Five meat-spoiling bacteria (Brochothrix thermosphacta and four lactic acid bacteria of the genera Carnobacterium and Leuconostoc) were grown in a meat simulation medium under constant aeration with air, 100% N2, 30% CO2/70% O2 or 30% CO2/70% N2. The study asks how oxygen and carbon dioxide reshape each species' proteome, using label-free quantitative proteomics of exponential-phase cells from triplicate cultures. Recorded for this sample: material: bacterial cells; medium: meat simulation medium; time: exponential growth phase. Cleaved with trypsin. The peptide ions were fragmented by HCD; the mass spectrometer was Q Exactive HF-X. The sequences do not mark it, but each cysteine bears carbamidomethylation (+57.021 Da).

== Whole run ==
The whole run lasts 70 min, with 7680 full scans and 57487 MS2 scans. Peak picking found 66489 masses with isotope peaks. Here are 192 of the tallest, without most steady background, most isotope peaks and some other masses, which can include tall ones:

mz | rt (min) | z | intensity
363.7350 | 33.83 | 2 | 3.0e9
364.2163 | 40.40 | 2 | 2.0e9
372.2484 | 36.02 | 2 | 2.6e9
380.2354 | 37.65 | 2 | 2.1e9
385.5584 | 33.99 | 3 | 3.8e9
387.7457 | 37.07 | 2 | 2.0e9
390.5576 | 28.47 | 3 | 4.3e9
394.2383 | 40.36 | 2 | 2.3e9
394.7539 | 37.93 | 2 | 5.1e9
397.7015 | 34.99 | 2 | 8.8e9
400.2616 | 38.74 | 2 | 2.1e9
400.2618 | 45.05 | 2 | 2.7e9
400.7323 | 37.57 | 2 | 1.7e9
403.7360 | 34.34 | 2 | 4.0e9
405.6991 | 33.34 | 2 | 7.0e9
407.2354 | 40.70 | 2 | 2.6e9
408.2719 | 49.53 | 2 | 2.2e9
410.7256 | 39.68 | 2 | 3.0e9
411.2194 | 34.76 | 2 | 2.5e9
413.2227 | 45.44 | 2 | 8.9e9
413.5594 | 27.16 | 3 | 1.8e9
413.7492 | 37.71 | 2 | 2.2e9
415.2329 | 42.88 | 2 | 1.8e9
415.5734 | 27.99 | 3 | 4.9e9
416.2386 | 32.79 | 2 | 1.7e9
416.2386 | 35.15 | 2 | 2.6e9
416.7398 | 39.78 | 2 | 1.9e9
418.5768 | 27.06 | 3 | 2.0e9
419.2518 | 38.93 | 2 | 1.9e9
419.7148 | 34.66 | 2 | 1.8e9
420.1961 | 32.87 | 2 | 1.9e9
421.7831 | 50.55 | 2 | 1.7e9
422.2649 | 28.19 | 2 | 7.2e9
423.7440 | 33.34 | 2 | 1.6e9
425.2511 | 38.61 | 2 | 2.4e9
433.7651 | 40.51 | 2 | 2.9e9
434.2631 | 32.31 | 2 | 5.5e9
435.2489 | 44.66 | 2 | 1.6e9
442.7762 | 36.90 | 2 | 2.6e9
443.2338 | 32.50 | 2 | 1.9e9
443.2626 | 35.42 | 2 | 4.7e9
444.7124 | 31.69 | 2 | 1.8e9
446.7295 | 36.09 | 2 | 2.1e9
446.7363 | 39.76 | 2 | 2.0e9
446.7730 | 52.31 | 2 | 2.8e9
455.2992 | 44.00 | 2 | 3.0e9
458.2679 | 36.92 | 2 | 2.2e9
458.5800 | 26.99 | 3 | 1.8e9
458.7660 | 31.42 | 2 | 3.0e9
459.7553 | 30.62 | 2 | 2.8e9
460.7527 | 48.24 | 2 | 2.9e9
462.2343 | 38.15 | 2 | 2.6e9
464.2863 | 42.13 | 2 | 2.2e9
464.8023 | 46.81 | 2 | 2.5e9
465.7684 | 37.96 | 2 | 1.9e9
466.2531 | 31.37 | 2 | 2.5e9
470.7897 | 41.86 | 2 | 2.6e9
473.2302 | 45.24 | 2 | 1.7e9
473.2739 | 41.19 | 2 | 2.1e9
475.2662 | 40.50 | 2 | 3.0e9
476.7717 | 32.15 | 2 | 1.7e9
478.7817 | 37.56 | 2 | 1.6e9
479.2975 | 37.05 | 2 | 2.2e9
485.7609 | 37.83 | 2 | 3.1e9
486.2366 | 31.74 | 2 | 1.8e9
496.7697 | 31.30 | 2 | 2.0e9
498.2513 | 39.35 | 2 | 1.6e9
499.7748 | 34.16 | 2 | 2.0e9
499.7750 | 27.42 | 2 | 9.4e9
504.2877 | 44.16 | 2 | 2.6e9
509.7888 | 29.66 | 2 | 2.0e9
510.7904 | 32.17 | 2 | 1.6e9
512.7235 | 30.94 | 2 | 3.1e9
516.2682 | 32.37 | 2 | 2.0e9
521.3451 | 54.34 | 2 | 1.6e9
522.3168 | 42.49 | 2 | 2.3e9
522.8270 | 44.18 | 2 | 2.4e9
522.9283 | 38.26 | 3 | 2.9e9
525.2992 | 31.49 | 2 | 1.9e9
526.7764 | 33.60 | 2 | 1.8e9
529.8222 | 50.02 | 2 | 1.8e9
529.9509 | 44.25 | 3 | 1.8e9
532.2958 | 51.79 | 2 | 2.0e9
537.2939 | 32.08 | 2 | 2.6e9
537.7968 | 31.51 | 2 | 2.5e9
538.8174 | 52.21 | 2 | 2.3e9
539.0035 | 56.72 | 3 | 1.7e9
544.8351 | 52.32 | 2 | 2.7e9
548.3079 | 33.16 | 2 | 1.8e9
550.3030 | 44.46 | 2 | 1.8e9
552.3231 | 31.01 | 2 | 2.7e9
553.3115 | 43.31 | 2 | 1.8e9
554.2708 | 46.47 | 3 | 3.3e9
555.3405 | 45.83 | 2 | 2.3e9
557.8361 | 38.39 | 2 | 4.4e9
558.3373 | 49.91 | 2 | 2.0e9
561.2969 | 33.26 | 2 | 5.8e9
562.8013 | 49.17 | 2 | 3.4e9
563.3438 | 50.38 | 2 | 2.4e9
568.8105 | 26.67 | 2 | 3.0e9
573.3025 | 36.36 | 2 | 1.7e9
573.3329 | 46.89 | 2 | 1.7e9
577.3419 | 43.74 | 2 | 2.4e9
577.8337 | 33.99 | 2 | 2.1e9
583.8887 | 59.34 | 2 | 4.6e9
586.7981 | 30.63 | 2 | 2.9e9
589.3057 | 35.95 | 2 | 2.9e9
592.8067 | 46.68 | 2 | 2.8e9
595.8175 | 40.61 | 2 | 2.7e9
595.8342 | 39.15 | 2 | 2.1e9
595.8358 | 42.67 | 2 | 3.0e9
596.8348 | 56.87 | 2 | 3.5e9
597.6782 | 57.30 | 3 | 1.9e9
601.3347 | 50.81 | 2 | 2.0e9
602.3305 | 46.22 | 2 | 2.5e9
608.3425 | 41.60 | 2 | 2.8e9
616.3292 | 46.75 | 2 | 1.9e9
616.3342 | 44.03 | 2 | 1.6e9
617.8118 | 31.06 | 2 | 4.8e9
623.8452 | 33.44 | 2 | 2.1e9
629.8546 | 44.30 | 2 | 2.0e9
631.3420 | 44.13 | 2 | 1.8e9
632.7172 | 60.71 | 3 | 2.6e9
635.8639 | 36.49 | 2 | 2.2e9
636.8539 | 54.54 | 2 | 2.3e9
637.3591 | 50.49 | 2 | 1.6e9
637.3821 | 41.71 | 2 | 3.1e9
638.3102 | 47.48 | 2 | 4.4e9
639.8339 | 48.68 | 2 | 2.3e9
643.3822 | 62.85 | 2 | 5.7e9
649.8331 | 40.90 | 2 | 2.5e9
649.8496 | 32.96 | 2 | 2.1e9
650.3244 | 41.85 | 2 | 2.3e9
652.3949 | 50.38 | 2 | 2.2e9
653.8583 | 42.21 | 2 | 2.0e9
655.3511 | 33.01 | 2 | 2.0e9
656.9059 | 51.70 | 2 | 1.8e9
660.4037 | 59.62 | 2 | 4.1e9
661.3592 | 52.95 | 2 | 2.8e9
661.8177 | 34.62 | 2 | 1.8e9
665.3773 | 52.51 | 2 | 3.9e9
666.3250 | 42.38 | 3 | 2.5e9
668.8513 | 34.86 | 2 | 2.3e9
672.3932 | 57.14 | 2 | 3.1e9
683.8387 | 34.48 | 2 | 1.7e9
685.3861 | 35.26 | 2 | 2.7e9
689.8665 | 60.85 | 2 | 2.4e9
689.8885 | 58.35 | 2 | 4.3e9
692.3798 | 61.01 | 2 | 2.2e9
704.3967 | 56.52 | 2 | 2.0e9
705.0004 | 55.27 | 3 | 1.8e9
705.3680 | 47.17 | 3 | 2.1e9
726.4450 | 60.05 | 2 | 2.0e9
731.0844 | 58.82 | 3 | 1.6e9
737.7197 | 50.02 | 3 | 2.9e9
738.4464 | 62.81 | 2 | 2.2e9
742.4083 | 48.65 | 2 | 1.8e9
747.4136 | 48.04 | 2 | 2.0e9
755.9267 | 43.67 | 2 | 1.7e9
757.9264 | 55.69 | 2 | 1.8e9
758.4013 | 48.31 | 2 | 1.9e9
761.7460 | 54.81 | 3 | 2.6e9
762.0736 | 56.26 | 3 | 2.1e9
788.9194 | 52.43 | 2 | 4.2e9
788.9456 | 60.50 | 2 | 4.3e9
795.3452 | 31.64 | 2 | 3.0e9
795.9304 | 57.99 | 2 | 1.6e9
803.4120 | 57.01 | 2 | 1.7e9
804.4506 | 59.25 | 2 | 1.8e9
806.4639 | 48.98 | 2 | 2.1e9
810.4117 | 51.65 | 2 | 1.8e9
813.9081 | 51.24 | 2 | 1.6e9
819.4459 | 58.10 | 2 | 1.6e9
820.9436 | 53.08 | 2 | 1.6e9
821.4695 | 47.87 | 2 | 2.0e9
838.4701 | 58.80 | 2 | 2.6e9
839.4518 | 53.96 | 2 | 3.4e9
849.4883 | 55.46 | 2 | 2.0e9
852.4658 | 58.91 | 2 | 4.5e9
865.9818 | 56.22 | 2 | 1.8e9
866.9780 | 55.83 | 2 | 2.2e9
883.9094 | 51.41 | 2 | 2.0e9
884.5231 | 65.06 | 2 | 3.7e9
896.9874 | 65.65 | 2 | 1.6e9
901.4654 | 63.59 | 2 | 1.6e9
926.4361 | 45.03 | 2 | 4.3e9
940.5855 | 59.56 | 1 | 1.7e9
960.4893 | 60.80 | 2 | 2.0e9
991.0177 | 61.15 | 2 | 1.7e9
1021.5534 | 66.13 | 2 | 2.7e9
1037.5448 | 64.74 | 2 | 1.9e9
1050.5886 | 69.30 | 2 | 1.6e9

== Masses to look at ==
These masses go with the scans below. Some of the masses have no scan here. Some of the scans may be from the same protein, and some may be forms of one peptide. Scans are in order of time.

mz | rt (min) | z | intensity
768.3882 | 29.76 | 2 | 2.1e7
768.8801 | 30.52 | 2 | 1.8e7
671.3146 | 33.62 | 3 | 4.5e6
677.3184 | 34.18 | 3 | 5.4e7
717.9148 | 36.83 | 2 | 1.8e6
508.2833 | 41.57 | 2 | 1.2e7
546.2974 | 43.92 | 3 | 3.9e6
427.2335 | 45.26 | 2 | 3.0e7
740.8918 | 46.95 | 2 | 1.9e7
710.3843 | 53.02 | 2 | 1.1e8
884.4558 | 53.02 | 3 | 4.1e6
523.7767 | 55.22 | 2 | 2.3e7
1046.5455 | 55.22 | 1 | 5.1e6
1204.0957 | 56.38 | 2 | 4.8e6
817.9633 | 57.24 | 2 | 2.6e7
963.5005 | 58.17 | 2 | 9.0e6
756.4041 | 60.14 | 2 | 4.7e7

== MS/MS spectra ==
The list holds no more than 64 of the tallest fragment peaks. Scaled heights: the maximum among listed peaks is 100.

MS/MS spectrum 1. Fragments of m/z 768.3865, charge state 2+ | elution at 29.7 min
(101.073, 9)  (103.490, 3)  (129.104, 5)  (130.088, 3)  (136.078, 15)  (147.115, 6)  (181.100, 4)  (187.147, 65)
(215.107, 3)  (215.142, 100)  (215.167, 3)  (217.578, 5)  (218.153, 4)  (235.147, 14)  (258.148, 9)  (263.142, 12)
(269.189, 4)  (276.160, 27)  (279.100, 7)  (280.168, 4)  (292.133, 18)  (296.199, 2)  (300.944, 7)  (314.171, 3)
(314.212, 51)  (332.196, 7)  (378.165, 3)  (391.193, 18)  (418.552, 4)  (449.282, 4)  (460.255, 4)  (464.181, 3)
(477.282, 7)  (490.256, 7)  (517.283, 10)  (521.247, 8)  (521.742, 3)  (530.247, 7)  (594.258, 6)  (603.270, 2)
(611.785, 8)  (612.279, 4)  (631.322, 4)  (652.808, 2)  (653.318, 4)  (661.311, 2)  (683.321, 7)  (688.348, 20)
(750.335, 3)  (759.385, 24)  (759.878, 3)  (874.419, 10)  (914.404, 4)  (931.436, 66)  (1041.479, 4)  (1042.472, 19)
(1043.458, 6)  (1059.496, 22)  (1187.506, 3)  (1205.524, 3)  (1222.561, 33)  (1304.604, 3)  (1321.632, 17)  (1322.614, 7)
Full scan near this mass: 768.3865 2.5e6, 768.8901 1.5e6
Marked peaks: 147.12 = y1 | 218.15 = y2 | 332.20 = y3 | 460.26 = y4 | 517.28 = y5 | 631.32 = y6 | 688.35 = y7 | 759.39 = y8 | 874.42 = y9 | 931.44 = y10 | 1059.50 = y11 | 530.25 = y11²⁺ | 1222.56 = y12 | 611.79 = y12²⁺ | 1321.63 = y13 | 215.14 = b2 | 314.21 = b3 | 477.28 = b4 | 129.10 = y1-H2O | 130.09 = y1-NH3 | 914.40 = y10-NH3 | 1041.48 = y11-H2O | 1042.47 = y11-NH3 | 521.25 = y11-H2O²⁺ | 521.74 = y11-NH3²⁺ | 1205.52 = y12-NH3 | 603.27 = y12-NH3²⁺ | 1304.60 = y13-NH3 | 652.81 = y13-NH3²⁺ | 296.20 = b3-H2O | 187.15 = a2 | 449.28 = a4 | 759.88 = prec-NH3²⁺ | 235.15 = int(VY-CO) | 263.14 = int(VY) | 292.13 = int(YQ) | 464.18 = int(YQGD) | 101.07 = Imm-Q | 136.08 = Imm-Y
ID: TIVYQGDAGNGQNAK, almost certain
Protein: Beta-hydroxyacid dehydrogenase (Acts on 3-hydroxypropionate with NADP) (ohaC, A0A1D2LZN7)

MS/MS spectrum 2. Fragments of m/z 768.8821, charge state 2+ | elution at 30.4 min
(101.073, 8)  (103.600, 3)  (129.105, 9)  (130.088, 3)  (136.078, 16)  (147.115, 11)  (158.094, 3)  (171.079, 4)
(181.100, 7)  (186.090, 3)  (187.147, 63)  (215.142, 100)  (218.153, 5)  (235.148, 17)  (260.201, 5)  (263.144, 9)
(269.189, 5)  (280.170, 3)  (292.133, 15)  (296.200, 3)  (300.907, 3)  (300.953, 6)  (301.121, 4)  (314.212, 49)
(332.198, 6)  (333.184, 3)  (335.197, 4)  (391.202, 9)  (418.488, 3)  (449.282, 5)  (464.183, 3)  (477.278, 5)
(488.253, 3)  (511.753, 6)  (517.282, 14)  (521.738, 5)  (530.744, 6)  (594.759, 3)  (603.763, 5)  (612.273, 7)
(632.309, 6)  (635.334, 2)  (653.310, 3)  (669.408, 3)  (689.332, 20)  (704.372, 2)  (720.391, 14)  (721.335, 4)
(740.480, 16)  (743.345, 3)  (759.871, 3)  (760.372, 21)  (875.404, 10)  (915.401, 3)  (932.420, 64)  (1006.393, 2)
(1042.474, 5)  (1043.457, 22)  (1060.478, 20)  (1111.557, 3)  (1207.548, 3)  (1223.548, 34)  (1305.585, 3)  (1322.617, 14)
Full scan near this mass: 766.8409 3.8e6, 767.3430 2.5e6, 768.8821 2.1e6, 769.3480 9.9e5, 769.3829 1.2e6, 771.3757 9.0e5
Compared with scan 1, the neutral mass is about 0.99 Da heavier. Shared peaks include scan 1's b2, b3, b4, y1, y2, y3 and y5. Shifted by that mass: that scan's y6 to 632.31, y7 to 689.33, y8 to 760.37, y9 to 875.40, y10 to 932.42.
Marked peaks: 147.12 = y1 | 218.15 = y2 | 332.20 = y3 | 517.28 = y5 | 632.31 = y6 | 689.33 = y7 | 760.37 = y8 | 875.40 = y9 | 932.42 = y10 | 1060.48 = y11 | 530.74 = y11²⁺ | 1223.55 = y12 | 612.27 = y12²⁺ | 1322.62 = y13 | 215.14 = b2 | 314.21 = b3 | 477.28 = b4 | 129.11 = y1-H2O | 130.09 = y1-NH3 | 743.35 = y8-NH3 | 915.40 = y10-NH3 | 1042.47 = y11-H2O | 1043.46 = y11-NH3 | 521.74 = y11-H2O²⁺ | 603.76 = y12-NH3²⁺ | 1305.59 = y13-NH3 | 296.20 = b3-H2O | 187.15 = a2 | 449.28 = a4 | 759.87 = prec-H2O²⁺ | 158.09 = int(QG-CO) | 186.09 = int(QG) | 235.15 = int(VY-CO) | 263.14 = int(VY) | 292.13 = int(YQ) | 301.12 = int(QGD) | 391.20 = int(VYQ) | 464.18 = int(YQGD) | 101.07 = Imm-Q | 136.08 = Imm-Y
ID: TIVYQGDAGN[+0.9840]GQNAK, almost certain
Protein: Beta-hydroxyacid dehydrogenase (Acts on 3-hydroxypropionate with NADP) (ohaC, A0A1D2LZN7)

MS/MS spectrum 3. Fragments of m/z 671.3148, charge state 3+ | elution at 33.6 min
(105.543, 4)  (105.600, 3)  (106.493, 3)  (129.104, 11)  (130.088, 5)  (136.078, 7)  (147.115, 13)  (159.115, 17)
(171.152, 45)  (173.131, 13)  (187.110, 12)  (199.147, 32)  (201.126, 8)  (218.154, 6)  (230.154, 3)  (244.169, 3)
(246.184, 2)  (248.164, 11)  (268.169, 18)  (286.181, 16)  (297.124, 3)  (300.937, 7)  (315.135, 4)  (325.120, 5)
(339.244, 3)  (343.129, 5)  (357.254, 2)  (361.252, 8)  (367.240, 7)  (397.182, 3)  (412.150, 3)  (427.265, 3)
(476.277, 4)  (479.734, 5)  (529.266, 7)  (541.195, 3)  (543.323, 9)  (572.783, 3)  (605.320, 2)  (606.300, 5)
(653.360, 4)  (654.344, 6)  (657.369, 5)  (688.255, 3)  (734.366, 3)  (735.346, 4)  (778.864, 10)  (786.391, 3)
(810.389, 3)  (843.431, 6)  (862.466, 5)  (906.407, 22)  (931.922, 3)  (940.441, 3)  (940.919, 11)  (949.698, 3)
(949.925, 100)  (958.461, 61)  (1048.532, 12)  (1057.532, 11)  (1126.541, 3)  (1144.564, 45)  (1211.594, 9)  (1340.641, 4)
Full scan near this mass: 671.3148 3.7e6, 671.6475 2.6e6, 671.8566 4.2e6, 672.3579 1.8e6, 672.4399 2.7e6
Marked peaks: 147.12 = y1 | 248.16 = y2 | 361.25 = y3 | 476.28 = y4 | 605.32 = y5 | 734.37 = y6 | 862.47 = y7 | 1048.53 = y9 | 1211.59 = y10 | 606.30 = y10²⁺ | 1340.64 = y11 | 735.35 = y12²⁺ | 778.86 = y13²⁺ | 906.41 = y16²⁺ | 949.93 = y17²⁺ | 201.13 = b2 | 129.10 = y1-H2O | 130.09 = y1-NH3 | 230.15 = y2-H2O | 940.92 = y17-H2O²⁺ | 173.13 = a2 | 343.13 = int(SN[-17.0265]GT) | 136.08 = Imm-Y
ID: ISN[-17.0265]GTSEEYGEKEEDLTK, more likely than not
Protein: Bacteriocin transport accessory protein (BTBSAS_310005, A0A2X0S3K6), if the peptide is right

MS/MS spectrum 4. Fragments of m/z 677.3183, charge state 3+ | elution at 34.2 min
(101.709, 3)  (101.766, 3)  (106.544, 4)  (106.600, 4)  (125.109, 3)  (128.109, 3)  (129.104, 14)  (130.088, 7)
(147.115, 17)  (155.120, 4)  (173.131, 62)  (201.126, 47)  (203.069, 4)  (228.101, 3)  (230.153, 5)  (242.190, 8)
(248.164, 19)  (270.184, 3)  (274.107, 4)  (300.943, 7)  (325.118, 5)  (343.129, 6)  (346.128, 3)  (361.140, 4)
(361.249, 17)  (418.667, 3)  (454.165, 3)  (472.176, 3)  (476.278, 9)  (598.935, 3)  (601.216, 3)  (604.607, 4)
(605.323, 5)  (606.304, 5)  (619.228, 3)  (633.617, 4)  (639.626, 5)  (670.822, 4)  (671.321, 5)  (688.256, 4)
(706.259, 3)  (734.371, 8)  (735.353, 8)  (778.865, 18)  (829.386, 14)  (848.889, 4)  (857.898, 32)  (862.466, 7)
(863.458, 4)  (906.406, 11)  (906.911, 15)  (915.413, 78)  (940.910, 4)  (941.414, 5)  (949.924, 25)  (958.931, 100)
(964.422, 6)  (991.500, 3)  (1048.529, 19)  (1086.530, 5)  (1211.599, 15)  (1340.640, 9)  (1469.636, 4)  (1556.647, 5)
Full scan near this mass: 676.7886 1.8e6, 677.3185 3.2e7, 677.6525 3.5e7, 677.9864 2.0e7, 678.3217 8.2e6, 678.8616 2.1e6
Marked peaks: 147.12 = y1 | 248.16 = y2 | 361.25 = y3 | 476.28 = y4 | 605.32 = y5 | 734.37 = y6 | 862.47 = y7 | 991.50 = y8 | 1048.53 = y9 | 1211.60 = y10 | 606.30 = y10²⁺ | 1340.64 = y11 | 670.82 = y11²⁺ | 735.35 = y12²⁺ | 778.87 = y13²⁺ | 829.39 = y14²⁺ | 857.90 = y15²⁺ | 915.41 = y16²⁺ | 958.93 = y17²⁺ | 639.63 = y17³⁺ | 201.13 = b2 | 129.10 = y1-H2O | 130.09 = y1-NH3 | 230.15 = y2-H2O | 848.89 = y15-H2O²⁺ | 906.41 = y16-H2O²⁺ | 949.92 = y17-H2O²⁺ | 173.13 = a2 | 671.32 = prec-H2O³⁺ | 203.07 = int(SN[+0.9840]) | 274.11 = int(N[+0.9840]GT) | 346.13 = int(SEE) | 361.14 = int(SN[+0.9840]GT) | 906.91 = y16-H2O²⁺ isotope
ID: ISN[+0.9840]GTSEEYGEKEEDLTK, almost certain
Protein: Bacteriocin transport accessory protein (BTBSAS_310005, A0A2X0S3K6)

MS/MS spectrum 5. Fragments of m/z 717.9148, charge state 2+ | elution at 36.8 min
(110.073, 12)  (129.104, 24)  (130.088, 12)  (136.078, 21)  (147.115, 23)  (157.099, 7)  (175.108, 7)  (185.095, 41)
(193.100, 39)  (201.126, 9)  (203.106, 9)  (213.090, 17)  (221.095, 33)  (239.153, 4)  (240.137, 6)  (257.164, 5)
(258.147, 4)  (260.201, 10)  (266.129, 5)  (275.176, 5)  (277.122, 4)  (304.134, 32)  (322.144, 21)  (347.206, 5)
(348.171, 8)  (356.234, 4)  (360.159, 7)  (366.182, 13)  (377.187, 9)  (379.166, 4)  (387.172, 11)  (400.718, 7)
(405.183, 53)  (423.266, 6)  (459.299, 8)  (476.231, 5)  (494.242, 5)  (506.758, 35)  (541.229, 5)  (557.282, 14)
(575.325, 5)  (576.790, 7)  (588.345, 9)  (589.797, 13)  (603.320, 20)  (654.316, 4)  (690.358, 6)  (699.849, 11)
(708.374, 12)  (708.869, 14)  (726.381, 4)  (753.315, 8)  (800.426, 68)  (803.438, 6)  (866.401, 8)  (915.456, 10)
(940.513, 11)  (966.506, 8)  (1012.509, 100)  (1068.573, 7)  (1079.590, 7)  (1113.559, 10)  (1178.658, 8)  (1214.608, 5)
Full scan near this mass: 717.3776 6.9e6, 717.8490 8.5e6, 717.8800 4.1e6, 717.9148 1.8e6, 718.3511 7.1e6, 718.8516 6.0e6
Marked peaks: 147.12 = y1 | 275.18 = y2 | 575.33 = y5 | 690.36 = y6 | 803.44 = y7 | 966.51 = y8 | 1079.59 = y9 | 1178.66 = y10 | 257.16 = b2 | 356.23 = b3 | 129.10 = y1-H2O | 130.09 = y1-NH3 | 258.15 = y2-NH3 | 239.15 = b2-H2O | 240.14 = b2-NH3 | 136.08 = Imm-Y
ID: KQVLYLDSNVQK, highly likely
Protein: Bacteriocin transport accessory protein (BTBSAS_310005, A0A2X0S3K6)
Probably mixed in: GYTTPDPDEAQIK/2 at m/z 717.85, with 221.10 = b2 | 260.20 = y2 | 322.14 = b3 | 459.30 = y4 | 588.35 = y5 | 800.43 = y7 | 915.46 = y8 | 1012.51 = y9 | 1113.56 = y10 | 1214.61 = y11

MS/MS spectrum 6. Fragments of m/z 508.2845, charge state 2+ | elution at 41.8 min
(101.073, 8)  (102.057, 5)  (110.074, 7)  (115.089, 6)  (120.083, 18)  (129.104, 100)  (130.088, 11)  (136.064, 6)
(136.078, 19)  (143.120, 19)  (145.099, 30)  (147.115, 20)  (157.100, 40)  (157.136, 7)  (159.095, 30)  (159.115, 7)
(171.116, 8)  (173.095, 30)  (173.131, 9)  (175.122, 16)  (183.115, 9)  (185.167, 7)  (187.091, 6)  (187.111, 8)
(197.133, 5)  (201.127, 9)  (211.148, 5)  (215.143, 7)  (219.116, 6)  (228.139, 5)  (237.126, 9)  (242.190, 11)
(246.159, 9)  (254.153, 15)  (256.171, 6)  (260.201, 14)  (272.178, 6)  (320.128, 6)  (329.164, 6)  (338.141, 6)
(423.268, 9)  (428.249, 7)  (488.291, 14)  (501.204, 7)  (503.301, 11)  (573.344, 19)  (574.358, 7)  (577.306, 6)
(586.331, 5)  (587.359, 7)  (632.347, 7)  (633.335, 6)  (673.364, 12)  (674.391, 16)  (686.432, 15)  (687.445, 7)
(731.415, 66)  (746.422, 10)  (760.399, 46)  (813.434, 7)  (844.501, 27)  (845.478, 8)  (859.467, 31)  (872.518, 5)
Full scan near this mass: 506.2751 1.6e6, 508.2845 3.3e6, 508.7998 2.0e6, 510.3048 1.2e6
Marked peaks: 147.12 = y1 | 260.20 = y2 | 423.27 = y3 | 586.33 = y4 | 673.36 = y5 | 760.40 = y6 | 859.47 = y7 | 157.10 = b2 | 256.17 = b3 | 130.09 = y1-NH3 | 242.19 = y2-H2O | 129.10 = a2 | 320.13 = int(SSY-H2O) | 338.14 = int(SSY) | 501.20 = int(SSYY) | 136.08 = Imm-Y
ID: GVVSSYYLK, almost certain
Protein: RNA polymerase sigma factor SigS (CNY62_06385, A0A291KGJ0)
Probably mixed in: TAIGSVIEAR/2 at m/z 508.80, with 173.10 = b2 | 175.12 = y1 | 246.16 = y2 | 488.29 = y4 | 587.36 = y5 | 674.39 = y6 | 731.42 = y7 | 844.50 = y8

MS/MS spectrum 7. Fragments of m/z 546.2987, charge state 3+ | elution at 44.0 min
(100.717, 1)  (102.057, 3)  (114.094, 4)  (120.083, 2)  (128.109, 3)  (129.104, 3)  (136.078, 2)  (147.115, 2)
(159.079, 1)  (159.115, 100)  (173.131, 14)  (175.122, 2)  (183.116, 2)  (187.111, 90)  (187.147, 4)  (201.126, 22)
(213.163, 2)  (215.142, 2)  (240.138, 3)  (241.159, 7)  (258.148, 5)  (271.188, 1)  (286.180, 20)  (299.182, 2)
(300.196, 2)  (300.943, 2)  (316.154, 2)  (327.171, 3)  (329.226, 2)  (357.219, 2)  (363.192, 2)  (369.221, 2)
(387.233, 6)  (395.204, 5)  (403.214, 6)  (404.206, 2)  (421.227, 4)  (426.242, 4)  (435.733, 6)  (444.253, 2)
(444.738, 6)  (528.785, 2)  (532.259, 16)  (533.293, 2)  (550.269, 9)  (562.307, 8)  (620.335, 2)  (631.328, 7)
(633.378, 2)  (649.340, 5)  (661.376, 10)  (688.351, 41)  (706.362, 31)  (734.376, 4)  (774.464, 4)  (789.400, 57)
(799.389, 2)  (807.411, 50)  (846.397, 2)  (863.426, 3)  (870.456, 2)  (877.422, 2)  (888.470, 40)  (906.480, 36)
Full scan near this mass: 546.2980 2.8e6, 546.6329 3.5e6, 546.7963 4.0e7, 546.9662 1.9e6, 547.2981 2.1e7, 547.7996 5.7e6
Marked peaks: 147.12 = y1 | 363.19 = y3 | 620.34 = y6 | 734.38 = y7 | 863.43 = y8 | 562.31 = b4 | 661.38 = b5 | 774.46 = b6 | 129.10 = y1-H2O | 258.15 = y2-H2O | 846.40 = y8-NH3 | 633.38 = a5 | 102.06 = Imm-E | 136.08 = Imm-Y
ID: RLYEVLENSGLSEK, highly likely
Protein: Beta-hydroxyacid dehydrogenase (Acts on 3-hydroxypropionate with NADP) (ohaC, A0A1D2LZN7)

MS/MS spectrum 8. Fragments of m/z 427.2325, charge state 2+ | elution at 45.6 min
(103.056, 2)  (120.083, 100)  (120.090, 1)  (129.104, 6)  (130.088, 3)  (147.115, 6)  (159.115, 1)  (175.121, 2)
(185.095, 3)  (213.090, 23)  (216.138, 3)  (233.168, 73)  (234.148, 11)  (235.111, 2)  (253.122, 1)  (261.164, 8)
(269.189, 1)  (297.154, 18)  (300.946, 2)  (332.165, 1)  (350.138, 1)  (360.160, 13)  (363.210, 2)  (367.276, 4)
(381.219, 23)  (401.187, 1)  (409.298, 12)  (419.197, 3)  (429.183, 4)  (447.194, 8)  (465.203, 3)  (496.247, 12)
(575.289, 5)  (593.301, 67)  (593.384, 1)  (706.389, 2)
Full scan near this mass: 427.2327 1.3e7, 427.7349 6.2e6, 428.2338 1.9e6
Marked peaks: 147.12 = y1 | 234.15 = y2 | 381.22 = y3 | 496.25 = y4 | 593.30 = y5 | 297.15 = y5²⁺ | 706.39 = y6 | 261.16 = b2 | 129.10 = y1-H2O | 130.09 = y1-NH3 | 216.14 = y2-H2O | 363.21 = y3-H2O | 575.29 = y5-H2O | 233.17 = a2 | 185.10 = int(PD-CO) | 213.09 = int(PD) | 235.11 = int(FS) | 350.14 = int(DFS) | 360.16 = int(PDF) | 447.19 = int(PDFS) | 120.08 = Imm-F
ID: FLPDFSK, almost certain
Protein: Bacteriocin transport accessory protein (BTBSAS_310005, A0A2X0S3K6)

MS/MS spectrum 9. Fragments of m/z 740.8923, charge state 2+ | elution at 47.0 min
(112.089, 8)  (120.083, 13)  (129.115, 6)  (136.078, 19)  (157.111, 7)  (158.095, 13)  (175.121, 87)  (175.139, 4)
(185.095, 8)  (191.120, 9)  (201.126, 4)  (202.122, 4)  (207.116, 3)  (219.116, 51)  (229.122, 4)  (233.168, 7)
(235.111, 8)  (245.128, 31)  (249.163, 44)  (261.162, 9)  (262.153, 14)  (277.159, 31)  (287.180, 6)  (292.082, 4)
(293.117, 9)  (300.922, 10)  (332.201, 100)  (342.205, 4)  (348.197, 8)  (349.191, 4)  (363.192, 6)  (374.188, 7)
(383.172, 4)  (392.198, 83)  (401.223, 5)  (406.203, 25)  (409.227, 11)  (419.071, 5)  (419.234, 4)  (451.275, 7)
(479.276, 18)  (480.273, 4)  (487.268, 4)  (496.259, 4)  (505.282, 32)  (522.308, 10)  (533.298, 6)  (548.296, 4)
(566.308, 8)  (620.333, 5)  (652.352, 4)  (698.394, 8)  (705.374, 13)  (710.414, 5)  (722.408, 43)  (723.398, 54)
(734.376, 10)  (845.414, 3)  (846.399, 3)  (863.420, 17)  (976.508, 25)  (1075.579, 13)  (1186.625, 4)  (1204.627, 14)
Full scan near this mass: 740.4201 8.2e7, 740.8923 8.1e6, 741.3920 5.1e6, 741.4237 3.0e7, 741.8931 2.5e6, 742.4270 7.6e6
Compared with scan 7, the neutral mass is about 156.10 Da lighter. Recurring here: that scan's y3, y6, y7 and y8. Shifted by that mass: scan 7's b4 to 406.20 (b3 here).
Marked peaks: 363.19 = y3 | 533.30 = y5 | 620.33 = y6 | 734.38 = y7 | 863.42 = y8 | 976.51 = y9 | 1075.58 = y10 | 1204.63 = y11 | 277.16 = b2 | 406.20 = b3 | 845.41 = y8-H2O | 846.40 = y8-NH3 | 249.16 = a2 | 342.21 = int(EVL) | 136.08 = Imm-Y
ID: LYEVLENSGLSEK, almost certain
Protein: Beta-hydroxyacid dehydrogenase (Acts on 3-hydroxypropionate with NADP) (ohaC, A0A1D2LZN7)

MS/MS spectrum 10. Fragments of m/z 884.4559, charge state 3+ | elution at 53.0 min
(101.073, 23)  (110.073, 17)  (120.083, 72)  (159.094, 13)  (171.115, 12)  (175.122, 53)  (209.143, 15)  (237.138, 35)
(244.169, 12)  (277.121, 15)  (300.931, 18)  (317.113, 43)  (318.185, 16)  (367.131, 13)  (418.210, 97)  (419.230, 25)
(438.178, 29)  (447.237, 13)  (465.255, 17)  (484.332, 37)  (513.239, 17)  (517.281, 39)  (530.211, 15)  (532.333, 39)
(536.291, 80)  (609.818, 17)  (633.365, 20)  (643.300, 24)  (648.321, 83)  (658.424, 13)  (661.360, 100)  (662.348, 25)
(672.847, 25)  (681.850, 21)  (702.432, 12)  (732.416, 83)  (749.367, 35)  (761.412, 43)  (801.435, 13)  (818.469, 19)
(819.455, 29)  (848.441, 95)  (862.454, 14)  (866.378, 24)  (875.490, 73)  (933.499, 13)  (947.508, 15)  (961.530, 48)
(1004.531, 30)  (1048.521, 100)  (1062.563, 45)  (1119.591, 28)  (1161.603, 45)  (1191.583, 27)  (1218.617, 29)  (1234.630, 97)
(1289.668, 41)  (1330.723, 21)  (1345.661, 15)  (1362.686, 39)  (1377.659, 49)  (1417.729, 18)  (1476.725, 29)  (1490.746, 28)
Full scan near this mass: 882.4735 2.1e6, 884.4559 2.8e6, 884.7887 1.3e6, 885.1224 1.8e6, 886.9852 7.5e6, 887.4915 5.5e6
Marked peaks: 175.12 = y1 | 418.21 = y4 | 517.28 = y5 | 648.32 = y6 | 761.41 = y7 | 848.44 = y8 | 961.53 = y9 | 1119.59 = y11 | 1234.63 = y12 | 1362.69 = y13 | 681.85 = y13²⁺ | 1490.75 = y15 | 237.14 = b2 | 465.26 = b4 | 536.29 = b5 | 732.42 = b7 | 819.46 = b8 | 933.50 = b10 | 1048.52 = b11 | 1161.60 = b12 | 1218.62 = b13 | 609.82 = b13²⁺ | 1289.67 = b14 | 1417.73 = b15 | 1345.66 = y13-NH3 | 672.85 = y13-H2O²⁺ | 447.24 = b4-H2O | 801.44 = b8-H2O | 209.14 = a2 | 171.12 = int(IG) | 317.11 = int(SGGD) | 513.24 = int(PVSGGD) | 101.07 = Imm-Q | 110.07 = Imm-H
ID: HVLDAPVSGGDIGAQN[+0.9840]GTLSIMVGGER, almost certain
Protein: Beta-hydroxyacid dehydrogenase (Acts on 3-hydroxypropionate with NADP) (ohaC, A0A1D2LZN7)

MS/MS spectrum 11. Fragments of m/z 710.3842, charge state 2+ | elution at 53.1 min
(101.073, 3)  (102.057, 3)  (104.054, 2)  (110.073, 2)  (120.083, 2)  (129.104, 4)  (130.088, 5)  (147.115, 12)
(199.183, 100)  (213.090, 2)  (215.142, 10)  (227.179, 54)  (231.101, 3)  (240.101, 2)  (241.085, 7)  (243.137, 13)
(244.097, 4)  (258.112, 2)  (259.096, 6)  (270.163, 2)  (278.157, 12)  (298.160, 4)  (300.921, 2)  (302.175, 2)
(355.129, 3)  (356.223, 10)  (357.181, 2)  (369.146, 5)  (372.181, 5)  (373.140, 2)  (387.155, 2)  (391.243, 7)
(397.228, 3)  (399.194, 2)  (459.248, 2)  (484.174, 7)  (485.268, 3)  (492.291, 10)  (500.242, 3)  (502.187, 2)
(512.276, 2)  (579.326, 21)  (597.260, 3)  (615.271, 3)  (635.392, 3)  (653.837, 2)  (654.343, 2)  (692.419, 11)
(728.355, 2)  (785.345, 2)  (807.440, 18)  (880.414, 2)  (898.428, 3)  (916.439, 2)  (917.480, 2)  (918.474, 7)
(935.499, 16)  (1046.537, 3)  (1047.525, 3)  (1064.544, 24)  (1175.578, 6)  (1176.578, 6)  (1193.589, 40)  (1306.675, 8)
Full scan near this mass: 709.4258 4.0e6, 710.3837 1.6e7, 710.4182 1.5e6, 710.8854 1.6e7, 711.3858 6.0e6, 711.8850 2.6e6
Marked peaks: 147.12 = y1 | 278.16 = y2 | 391.24 = y3 | 492.29 = y4 | 579.33 = y5 | 807.44 = y7 | 935.50 = y8 | 1064.54 = y9 | 1193.59 = y10 | 1306.68 = y11 | 653.84 = y11²⁺ | 227.18 = b2 | 356.22 = b3 | 485.27 = b4 | 728.36 = b6 | 129.10 = y1-H2O | 130.09 = y1-NH3 | 918.47 = y8-NH3 | 459.25 = y8-H2O²⁺ | 1046.54 = y9-H2O | 1047.53 = y9-NH3 | 1175.58 = y10-H2O | 199.18 = a2 | 215.14 = int(TL) | 231.10 = int(EE-CO) | 240.10 = int(EQ-H2O) | 241.09 = int(EE-H2O) | 243.14 = int(LE) | 244.10 = int(QD) | 258.11 = int(EQ) | 259.10 = int(EE) | 302.18 = int(LST) | 355.13 = int(EQD-H2O) | 357.18 = int(QDL) | 369.15 = int(EEQ-H2O) | 372.18 = int(LEE) | 373.14 = int(EQD) | 387.16 = int(EEQ) | 500.24 = int(LEEQ) | 502.19 = int(EEQD) | 101.07 = Imm-Q | 102.06 = Imm-E | 104.05 = Imm-M | 654.34 = y11²⁺ isotope | 1176.58 = y10-H2O isotope
ID: ILEEQDLSTLMK, almost certain
Protein: Bacteriocin transport accessory protein (BTBSAS_310005, A0A2X0S3K6)

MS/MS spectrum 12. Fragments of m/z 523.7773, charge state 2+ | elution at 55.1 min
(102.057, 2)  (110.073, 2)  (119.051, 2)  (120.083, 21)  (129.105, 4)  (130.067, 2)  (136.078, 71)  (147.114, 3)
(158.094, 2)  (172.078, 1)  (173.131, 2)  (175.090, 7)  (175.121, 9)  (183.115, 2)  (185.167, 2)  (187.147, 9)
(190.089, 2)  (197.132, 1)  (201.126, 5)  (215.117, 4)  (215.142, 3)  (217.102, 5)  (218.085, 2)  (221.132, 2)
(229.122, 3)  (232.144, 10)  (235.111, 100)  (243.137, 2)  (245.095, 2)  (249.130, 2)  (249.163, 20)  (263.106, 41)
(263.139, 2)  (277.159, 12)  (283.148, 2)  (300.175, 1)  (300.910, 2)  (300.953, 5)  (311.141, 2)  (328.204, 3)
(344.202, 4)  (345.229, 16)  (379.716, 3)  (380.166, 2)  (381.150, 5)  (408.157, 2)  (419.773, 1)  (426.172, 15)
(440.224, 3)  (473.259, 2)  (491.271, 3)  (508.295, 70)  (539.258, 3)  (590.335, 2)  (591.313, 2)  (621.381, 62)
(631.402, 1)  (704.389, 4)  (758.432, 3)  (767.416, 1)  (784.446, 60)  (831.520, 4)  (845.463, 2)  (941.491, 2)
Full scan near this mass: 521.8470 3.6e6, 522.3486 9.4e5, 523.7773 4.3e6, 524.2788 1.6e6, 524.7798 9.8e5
Marked peaks: 175.12 = y1 | 232.14 = y2 | 345.23 = y3 | 508.30 = y4 | 621.38 = y5 | 784.45 = y6 | 263.11 = b2 | 426.17 = b3 | 539.26 = b4 | 158.09 = y1-NH3 | 215.12 = y2-NH3 | 328.20 = y3-NH3 | 491.27 = y4-NH3 | 767.42 = y6-NH3 | 245.10 = b2-H2O | 408.16 = b3-H2O | 235.11 = a2 | 249.16 = int(YL-CO) | 277.16 = int(YL) | 283.15 = int(FY-CO) | 311.14 = int(FY) | 440.22 = int(YLY) | 120.08 = Imm-F | 136.08 = Imm-Y
ID: DFYLYIGR, almost certain
Protein: Bacteriocin transport accessory protein (BTBSAS_310005, A0A2X0S3K6)

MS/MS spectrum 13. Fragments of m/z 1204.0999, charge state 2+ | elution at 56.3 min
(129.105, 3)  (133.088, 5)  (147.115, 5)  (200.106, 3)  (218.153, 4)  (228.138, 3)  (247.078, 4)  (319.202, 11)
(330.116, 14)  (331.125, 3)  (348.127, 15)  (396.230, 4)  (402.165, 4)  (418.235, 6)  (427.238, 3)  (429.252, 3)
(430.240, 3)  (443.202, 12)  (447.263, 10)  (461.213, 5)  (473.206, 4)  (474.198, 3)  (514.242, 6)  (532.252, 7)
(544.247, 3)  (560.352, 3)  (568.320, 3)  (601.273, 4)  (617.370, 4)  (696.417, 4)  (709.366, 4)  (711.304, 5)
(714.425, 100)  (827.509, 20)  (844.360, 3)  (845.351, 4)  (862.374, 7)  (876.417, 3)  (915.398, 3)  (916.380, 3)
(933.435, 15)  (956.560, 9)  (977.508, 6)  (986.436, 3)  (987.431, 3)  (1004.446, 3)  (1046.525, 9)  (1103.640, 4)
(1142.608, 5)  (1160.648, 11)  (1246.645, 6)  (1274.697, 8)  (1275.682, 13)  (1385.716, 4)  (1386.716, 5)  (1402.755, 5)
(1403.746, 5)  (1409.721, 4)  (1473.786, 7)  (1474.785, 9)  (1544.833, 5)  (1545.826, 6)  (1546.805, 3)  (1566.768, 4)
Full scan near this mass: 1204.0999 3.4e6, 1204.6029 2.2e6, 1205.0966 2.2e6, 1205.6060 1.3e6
Marked peaks: 147.12 = y1 | 218.15 = y2 | 319.20 = y3 | 447.26 = y4 | 560.35 = y5 | 617.37 = y6 | 714.43 = y7 | 827.51 = y8 | 956.56 = y9 | 1160.65 = y11 | 1274.70 = y12 | 1402.76 = y13 | 1473.79 = y14 | 1544.83 = y15 | 247.08 = b2 | 348.13 = b3 | 461.21 = b4 | 532.25 = b5 | 862.37 = b8 | 1004.45 = b10 | 129.11 = y1-H2O | 429.25 = y4-H2O | 430.24 = y4-NH3 | 696.42 = y7-H2O | 1385.72 = y13-NH3 | 330.12 = b3-H2O | 443.20 = b4-H2O | 514.24 = b5-H2O | 601.27 = b6-H2O | 844.36 = b8-H2O | 845.35 = b8-NH3 | 915.40 = b9-H2O | 916.38 = b9-NH3 | 986.44 = b10-H2O | 987.43 = b10-NH3 | 200.11 = int(AQ) | 396.23 = int(PGLQ) | 402.17 = int(ASNE) | 568.32 = int(PGLQTA) | 1386.72 = y13-NH3 isotope | 1474.79 = y14 isotope | 1545.83 = y15 isotope
ID: DMTIASNEAAQNGFELPGLQTAK picked at isotope +1, about even; alternatively DMTIASNEAAQN[+0.9840]GFELPGLQTAK, less likely
The 1 Da shift has two readings: isotope or deamidation.
Protein: Beta-hydroxyacid dehydrogenase (Acts on 3-hydroxypropionate with NADP) (ohaC, A0A1D2LZN7)

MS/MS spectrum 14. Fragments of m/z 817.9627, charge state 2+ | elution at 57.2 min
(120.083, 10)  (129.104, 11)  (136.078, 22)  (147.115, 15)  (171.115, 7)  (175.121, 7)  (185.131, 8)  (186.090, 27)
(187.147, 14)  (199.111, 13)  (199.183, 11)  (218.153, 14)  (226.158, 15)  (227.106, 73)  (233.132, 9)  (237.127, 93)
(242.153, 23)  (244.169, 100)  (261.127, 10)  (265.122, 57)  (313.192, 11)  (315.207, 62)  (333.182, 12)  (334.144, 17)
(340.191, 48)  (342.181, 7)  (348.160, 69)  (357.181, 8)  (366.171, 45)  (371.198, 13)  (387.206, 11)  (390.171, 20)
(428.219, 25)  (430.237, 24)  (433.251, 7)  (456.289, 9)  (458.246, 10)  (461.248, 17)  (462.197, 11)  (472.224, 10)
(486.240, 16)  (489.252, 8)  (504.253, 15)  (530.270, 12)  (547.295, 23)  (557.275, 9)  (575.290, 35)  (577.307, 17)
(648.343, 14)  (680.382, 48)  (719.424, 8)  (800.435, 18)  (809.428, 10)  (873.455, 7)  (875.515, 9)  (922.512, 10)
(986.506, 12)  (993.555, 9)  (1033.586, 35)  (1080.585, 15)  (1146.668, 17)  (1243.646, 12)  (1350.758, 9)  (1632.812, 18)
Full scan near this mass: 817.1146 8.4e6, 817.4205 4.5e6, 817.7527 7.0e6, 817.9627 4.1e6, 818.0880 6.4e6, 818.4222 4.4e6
Marked peaks: 147.12 = y1 | 719.42 = y7 | 875.52 = y9 | 1033.59 = y11 | 1146.67 = y12 | 1350.76 = y14 | 186.09 = b2 | 342.18 = b4 | 489.25 = b5 | 129.10 = y1-H2O | 472.22 = b5-NH3 | 120.08 = Imm-F
ID: ANVGFIGTGVMGTGIIK, highly likely
Protein: Beta-hydroxyacid dehydrogenase (Acts on 3-hydroxypropionate with NADP) (ohaC, A0A1D2LZN7)
Probably mixed in: TYTLPELPYEYSALEPHIDAK/3 at m/z 817.42, with 218.15 = y2 | 265.12 = b2 | 333.18 = y3 | 366.17 = b3 | 680.38 = y6 | 809.43 = y7 | 922.51 = y8 | 993.56 = y9 | 1080.59 = y10 | 1243.65 = y11 | 1632.81 = y14

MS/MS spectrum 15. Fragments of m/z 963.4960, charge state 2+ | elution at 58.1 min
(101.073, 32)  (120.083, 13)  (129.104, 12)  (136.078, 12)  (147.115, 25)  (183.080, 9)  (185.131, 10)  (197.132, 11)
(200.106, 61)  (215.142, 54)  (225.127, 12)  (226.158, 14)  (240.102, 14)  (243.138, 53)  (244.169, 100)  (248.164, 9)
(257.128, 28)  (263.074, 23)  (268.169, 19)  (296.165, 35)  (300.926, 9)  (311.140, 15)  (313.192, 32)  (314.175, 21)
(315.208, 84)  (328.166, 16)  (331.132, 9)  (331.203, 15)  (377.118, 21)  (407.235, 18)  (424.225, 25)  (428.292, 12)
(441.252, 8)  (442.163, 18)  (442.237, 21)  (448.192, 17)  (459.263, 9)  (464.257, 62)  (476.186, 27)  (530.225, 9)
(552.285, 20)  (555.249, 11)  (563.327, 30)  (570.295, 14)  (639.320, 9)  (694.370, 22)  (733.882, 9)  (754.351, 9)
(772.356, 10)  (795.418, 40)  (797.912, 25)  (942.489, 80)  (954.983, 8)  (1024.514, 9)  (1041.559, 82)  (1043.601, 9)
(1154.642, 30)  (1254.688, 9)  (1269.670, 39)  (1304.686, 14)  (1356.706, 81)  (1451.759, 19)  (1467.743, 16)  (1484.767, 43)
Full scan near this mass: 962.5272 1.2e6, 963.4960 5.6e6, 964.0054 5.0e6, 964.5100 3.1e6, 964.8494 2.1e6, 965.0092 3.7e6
Marked peaks: 147.12 = y1 | 244.17 = y2 | 407.24 = y3 | 464.26 = y4 | 563.33 = y5 | 694.37 = y6 | 795.42 = y7 | 942.49 = y8 | 1041.56 = y9 | 1154.64 = y10 | 1269.67 = y11 | 1356.71 = y12 | 1484.77 = y13 | 243.14 = b2 | 314.18 = b3 | 442.24 = b4 | 570.30 = b5 | 772.36 = b7 | 129.10 = y1-H2O | 226.16 = y2-H2O | 1467.74 = y13-NH3 | 733.88 = y13-H2O²⁺ | 797.91 = y14-H2O²⁺ | 225.13 = b2-H2O | 296.17 = b3-H2O | 424.23 = b4-H2O | 552.29 = b5-H2O | 639.32 = b6-H2O | 754.35 = b7-H2O | 215.14 = a2 | 954.98 = prec-NH3²⁺ | 185.13 = int(LA) | 200.11 = int(AQ) | 257.13 = int(QQ) | 313.19 = int(LAQ) | 328.17 = int(AQQ) | 331.13 = int(QSD) | 441.25 = int(LAQQ) | 101.07 = Imm-Q | 120.08 = Imm-F | 136.08 = Imm-Y
ID: ELAQQSDIVFTMVGYPK, highly likely
Protein: Beta-hydroxyacid dehydrogenase (Acts on 3-hydroxypropionate with NADP) (ohaC, A0A1D2LZN7)

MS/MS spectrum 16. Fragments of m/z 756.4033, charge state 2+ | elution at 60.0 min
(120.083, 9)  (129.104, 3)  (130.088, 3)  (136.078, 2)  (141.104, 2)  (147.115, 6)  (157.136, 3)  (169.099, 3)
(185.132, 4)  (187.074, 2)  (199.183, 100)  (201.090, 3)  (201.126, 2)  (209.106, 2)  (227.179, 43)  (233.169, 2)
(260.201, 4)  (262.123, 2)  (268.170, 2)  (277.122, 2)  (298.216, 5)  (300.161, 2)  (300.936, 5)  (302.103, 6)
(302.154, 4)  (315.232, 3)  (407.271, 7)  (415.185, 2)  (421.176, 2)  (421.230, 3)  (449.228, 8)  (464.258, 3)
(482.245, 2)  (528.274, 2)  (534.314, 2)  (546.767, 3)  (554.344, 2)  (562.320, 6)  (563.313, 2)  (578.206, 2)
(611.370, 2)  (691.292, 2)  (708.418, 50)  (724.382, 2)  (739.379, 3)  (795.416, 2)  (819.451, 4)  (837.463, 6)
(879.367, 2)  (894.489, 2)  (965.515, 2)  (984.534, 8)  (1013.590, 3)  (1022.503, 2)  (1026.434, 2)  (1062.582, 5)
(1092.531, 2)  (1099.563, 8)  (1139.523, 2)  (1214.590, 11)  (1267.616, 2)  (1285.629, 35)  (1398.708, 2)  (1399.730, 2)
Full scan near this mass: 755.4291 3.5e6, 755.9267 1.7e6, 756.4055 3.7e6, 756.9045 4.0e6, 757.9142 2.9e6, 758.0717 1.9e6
Marked peaks: 147.12 = y1 | 260.20 = y2 | 407.27 = y3 | 554.34 = y4 | 611.37 = y5 | 708.42 = y6 | 837.46 = y7 | 984.53 = y8 | 1099.56 = y9 | 1214.59 = y10 | 1285.63 = y11 | 1398.71 = y12 | 227.18 = b2 | 298.22 = b3 | 528.27 = b5 | 129.10 = y1-H2O | 130.09 = y1-NH3 | 819.45 = y7-H2O | 1267.62 = y11-H2O | 199.18 = a2 | 157.14 = int(IA-CO) | 185.13 = int(IA) | 187.07 = int(AD) | 277.12 = int(FE) | 300.16 = int(IAD) | 302.10 = int(ADD) | 302.15 = int(PGF) | 415.19 = int(IADD) | 449.23 = int(PGFF) | 120.08 = Imm-F
ID: IIADDFEPGFFIK, almost certain
Protein: Beta-hydroxyacid dehydrogenase (Acts on 3-hydroxypropionate with NADP) (ohaC, A0A1D2LZN7)

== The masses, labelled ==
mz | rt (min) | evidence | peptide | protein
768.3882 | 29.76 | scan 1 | TIVYQGDAGNGQNAK | ohaC
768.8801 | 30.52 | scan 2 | TIVYQGDAGN[+0.9840]GQNAK | ohaC
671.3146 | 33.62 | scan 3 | ISN[-17.0265]GTSEEYGEKEEDLTK (uncertain) | Bacteriocin transport accessory protein (A0A2X0S3K6), if the peptide is right
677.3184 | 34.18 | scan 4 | ISN[+0.9840]GTSEEYGEKEEDLTK | Bacteriocin transport accessory protein (A0A2X0S3K6)
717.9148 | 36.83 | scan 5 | KQVLYLDSNVQK | Bacteriocin transport accessory protein (A0A2X0S3K6)
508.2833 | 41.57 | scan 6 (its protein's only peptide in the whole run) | GVVSSYYLK | RNA polymerase sigma factor SigS (A0A291KGJ0) (rests on one peptide)
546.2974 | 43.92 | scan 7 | RLYEVLENSGLSEK | ohaC
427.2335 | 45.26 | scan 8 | FLPDFSK | Bacteriocin transport accessory protein (A0A2X0S3K6)
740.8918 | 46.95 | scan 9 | LYEVLENSGLSEK | ohaC
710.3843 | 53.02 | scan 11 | ILEEQDLSTLMK | Bacteriocin transport accessory protein (A0A2X0S3K6)
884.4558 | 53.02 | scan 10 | HVLDAPVSGGDIGAQN[+0.9840]GTLSIMVGGER | ohaC
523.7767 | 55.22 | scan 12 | DFYLYIGR | Bacteriocin transport accessory protein (A0A2X0S3K6)
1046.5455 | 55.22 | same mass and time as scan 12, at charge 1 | DFYLYIGR | Bacteriocin transport accessory protein (A0A2X0S3K6)
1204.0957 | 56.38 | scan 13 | DMTIASNEAAQNGFELPGLQTAK picked at isotope +1 (uncertain) | ohaC
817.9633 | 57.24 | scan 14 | ANVGFIGTGVMGTGIIK | ohaC
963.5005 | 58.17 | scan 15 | ELAQQSDIVFTMVGYPK | ohaC
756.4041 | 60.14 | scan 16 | IIADDFEPGFFIK | ohaC

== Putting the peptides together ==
- Scans 1, 2, 7, 9, 10, 13, 14, 15 and 16: 8 peptides of Beta-hydroxyacid dehydrogenase (Acts on 3-hydroxypropionate with NADP) (ohaC, A0A1D2LZN7). These scans cover residues 2-18, 53-69, 115-141, 157-171, 223-235 and 240-276 of its 289 residues.
- Scans 4, 5, 8, 11 and 12: 5 peptides of Bacteriocin transport accessory protein (BTBSAS_310005, A0A2X0S3K6). These scans cover residues 38-49, 93-100, 109-115, 122-133 and 158-175 of its 180 residues. Scan 3 may belong here too.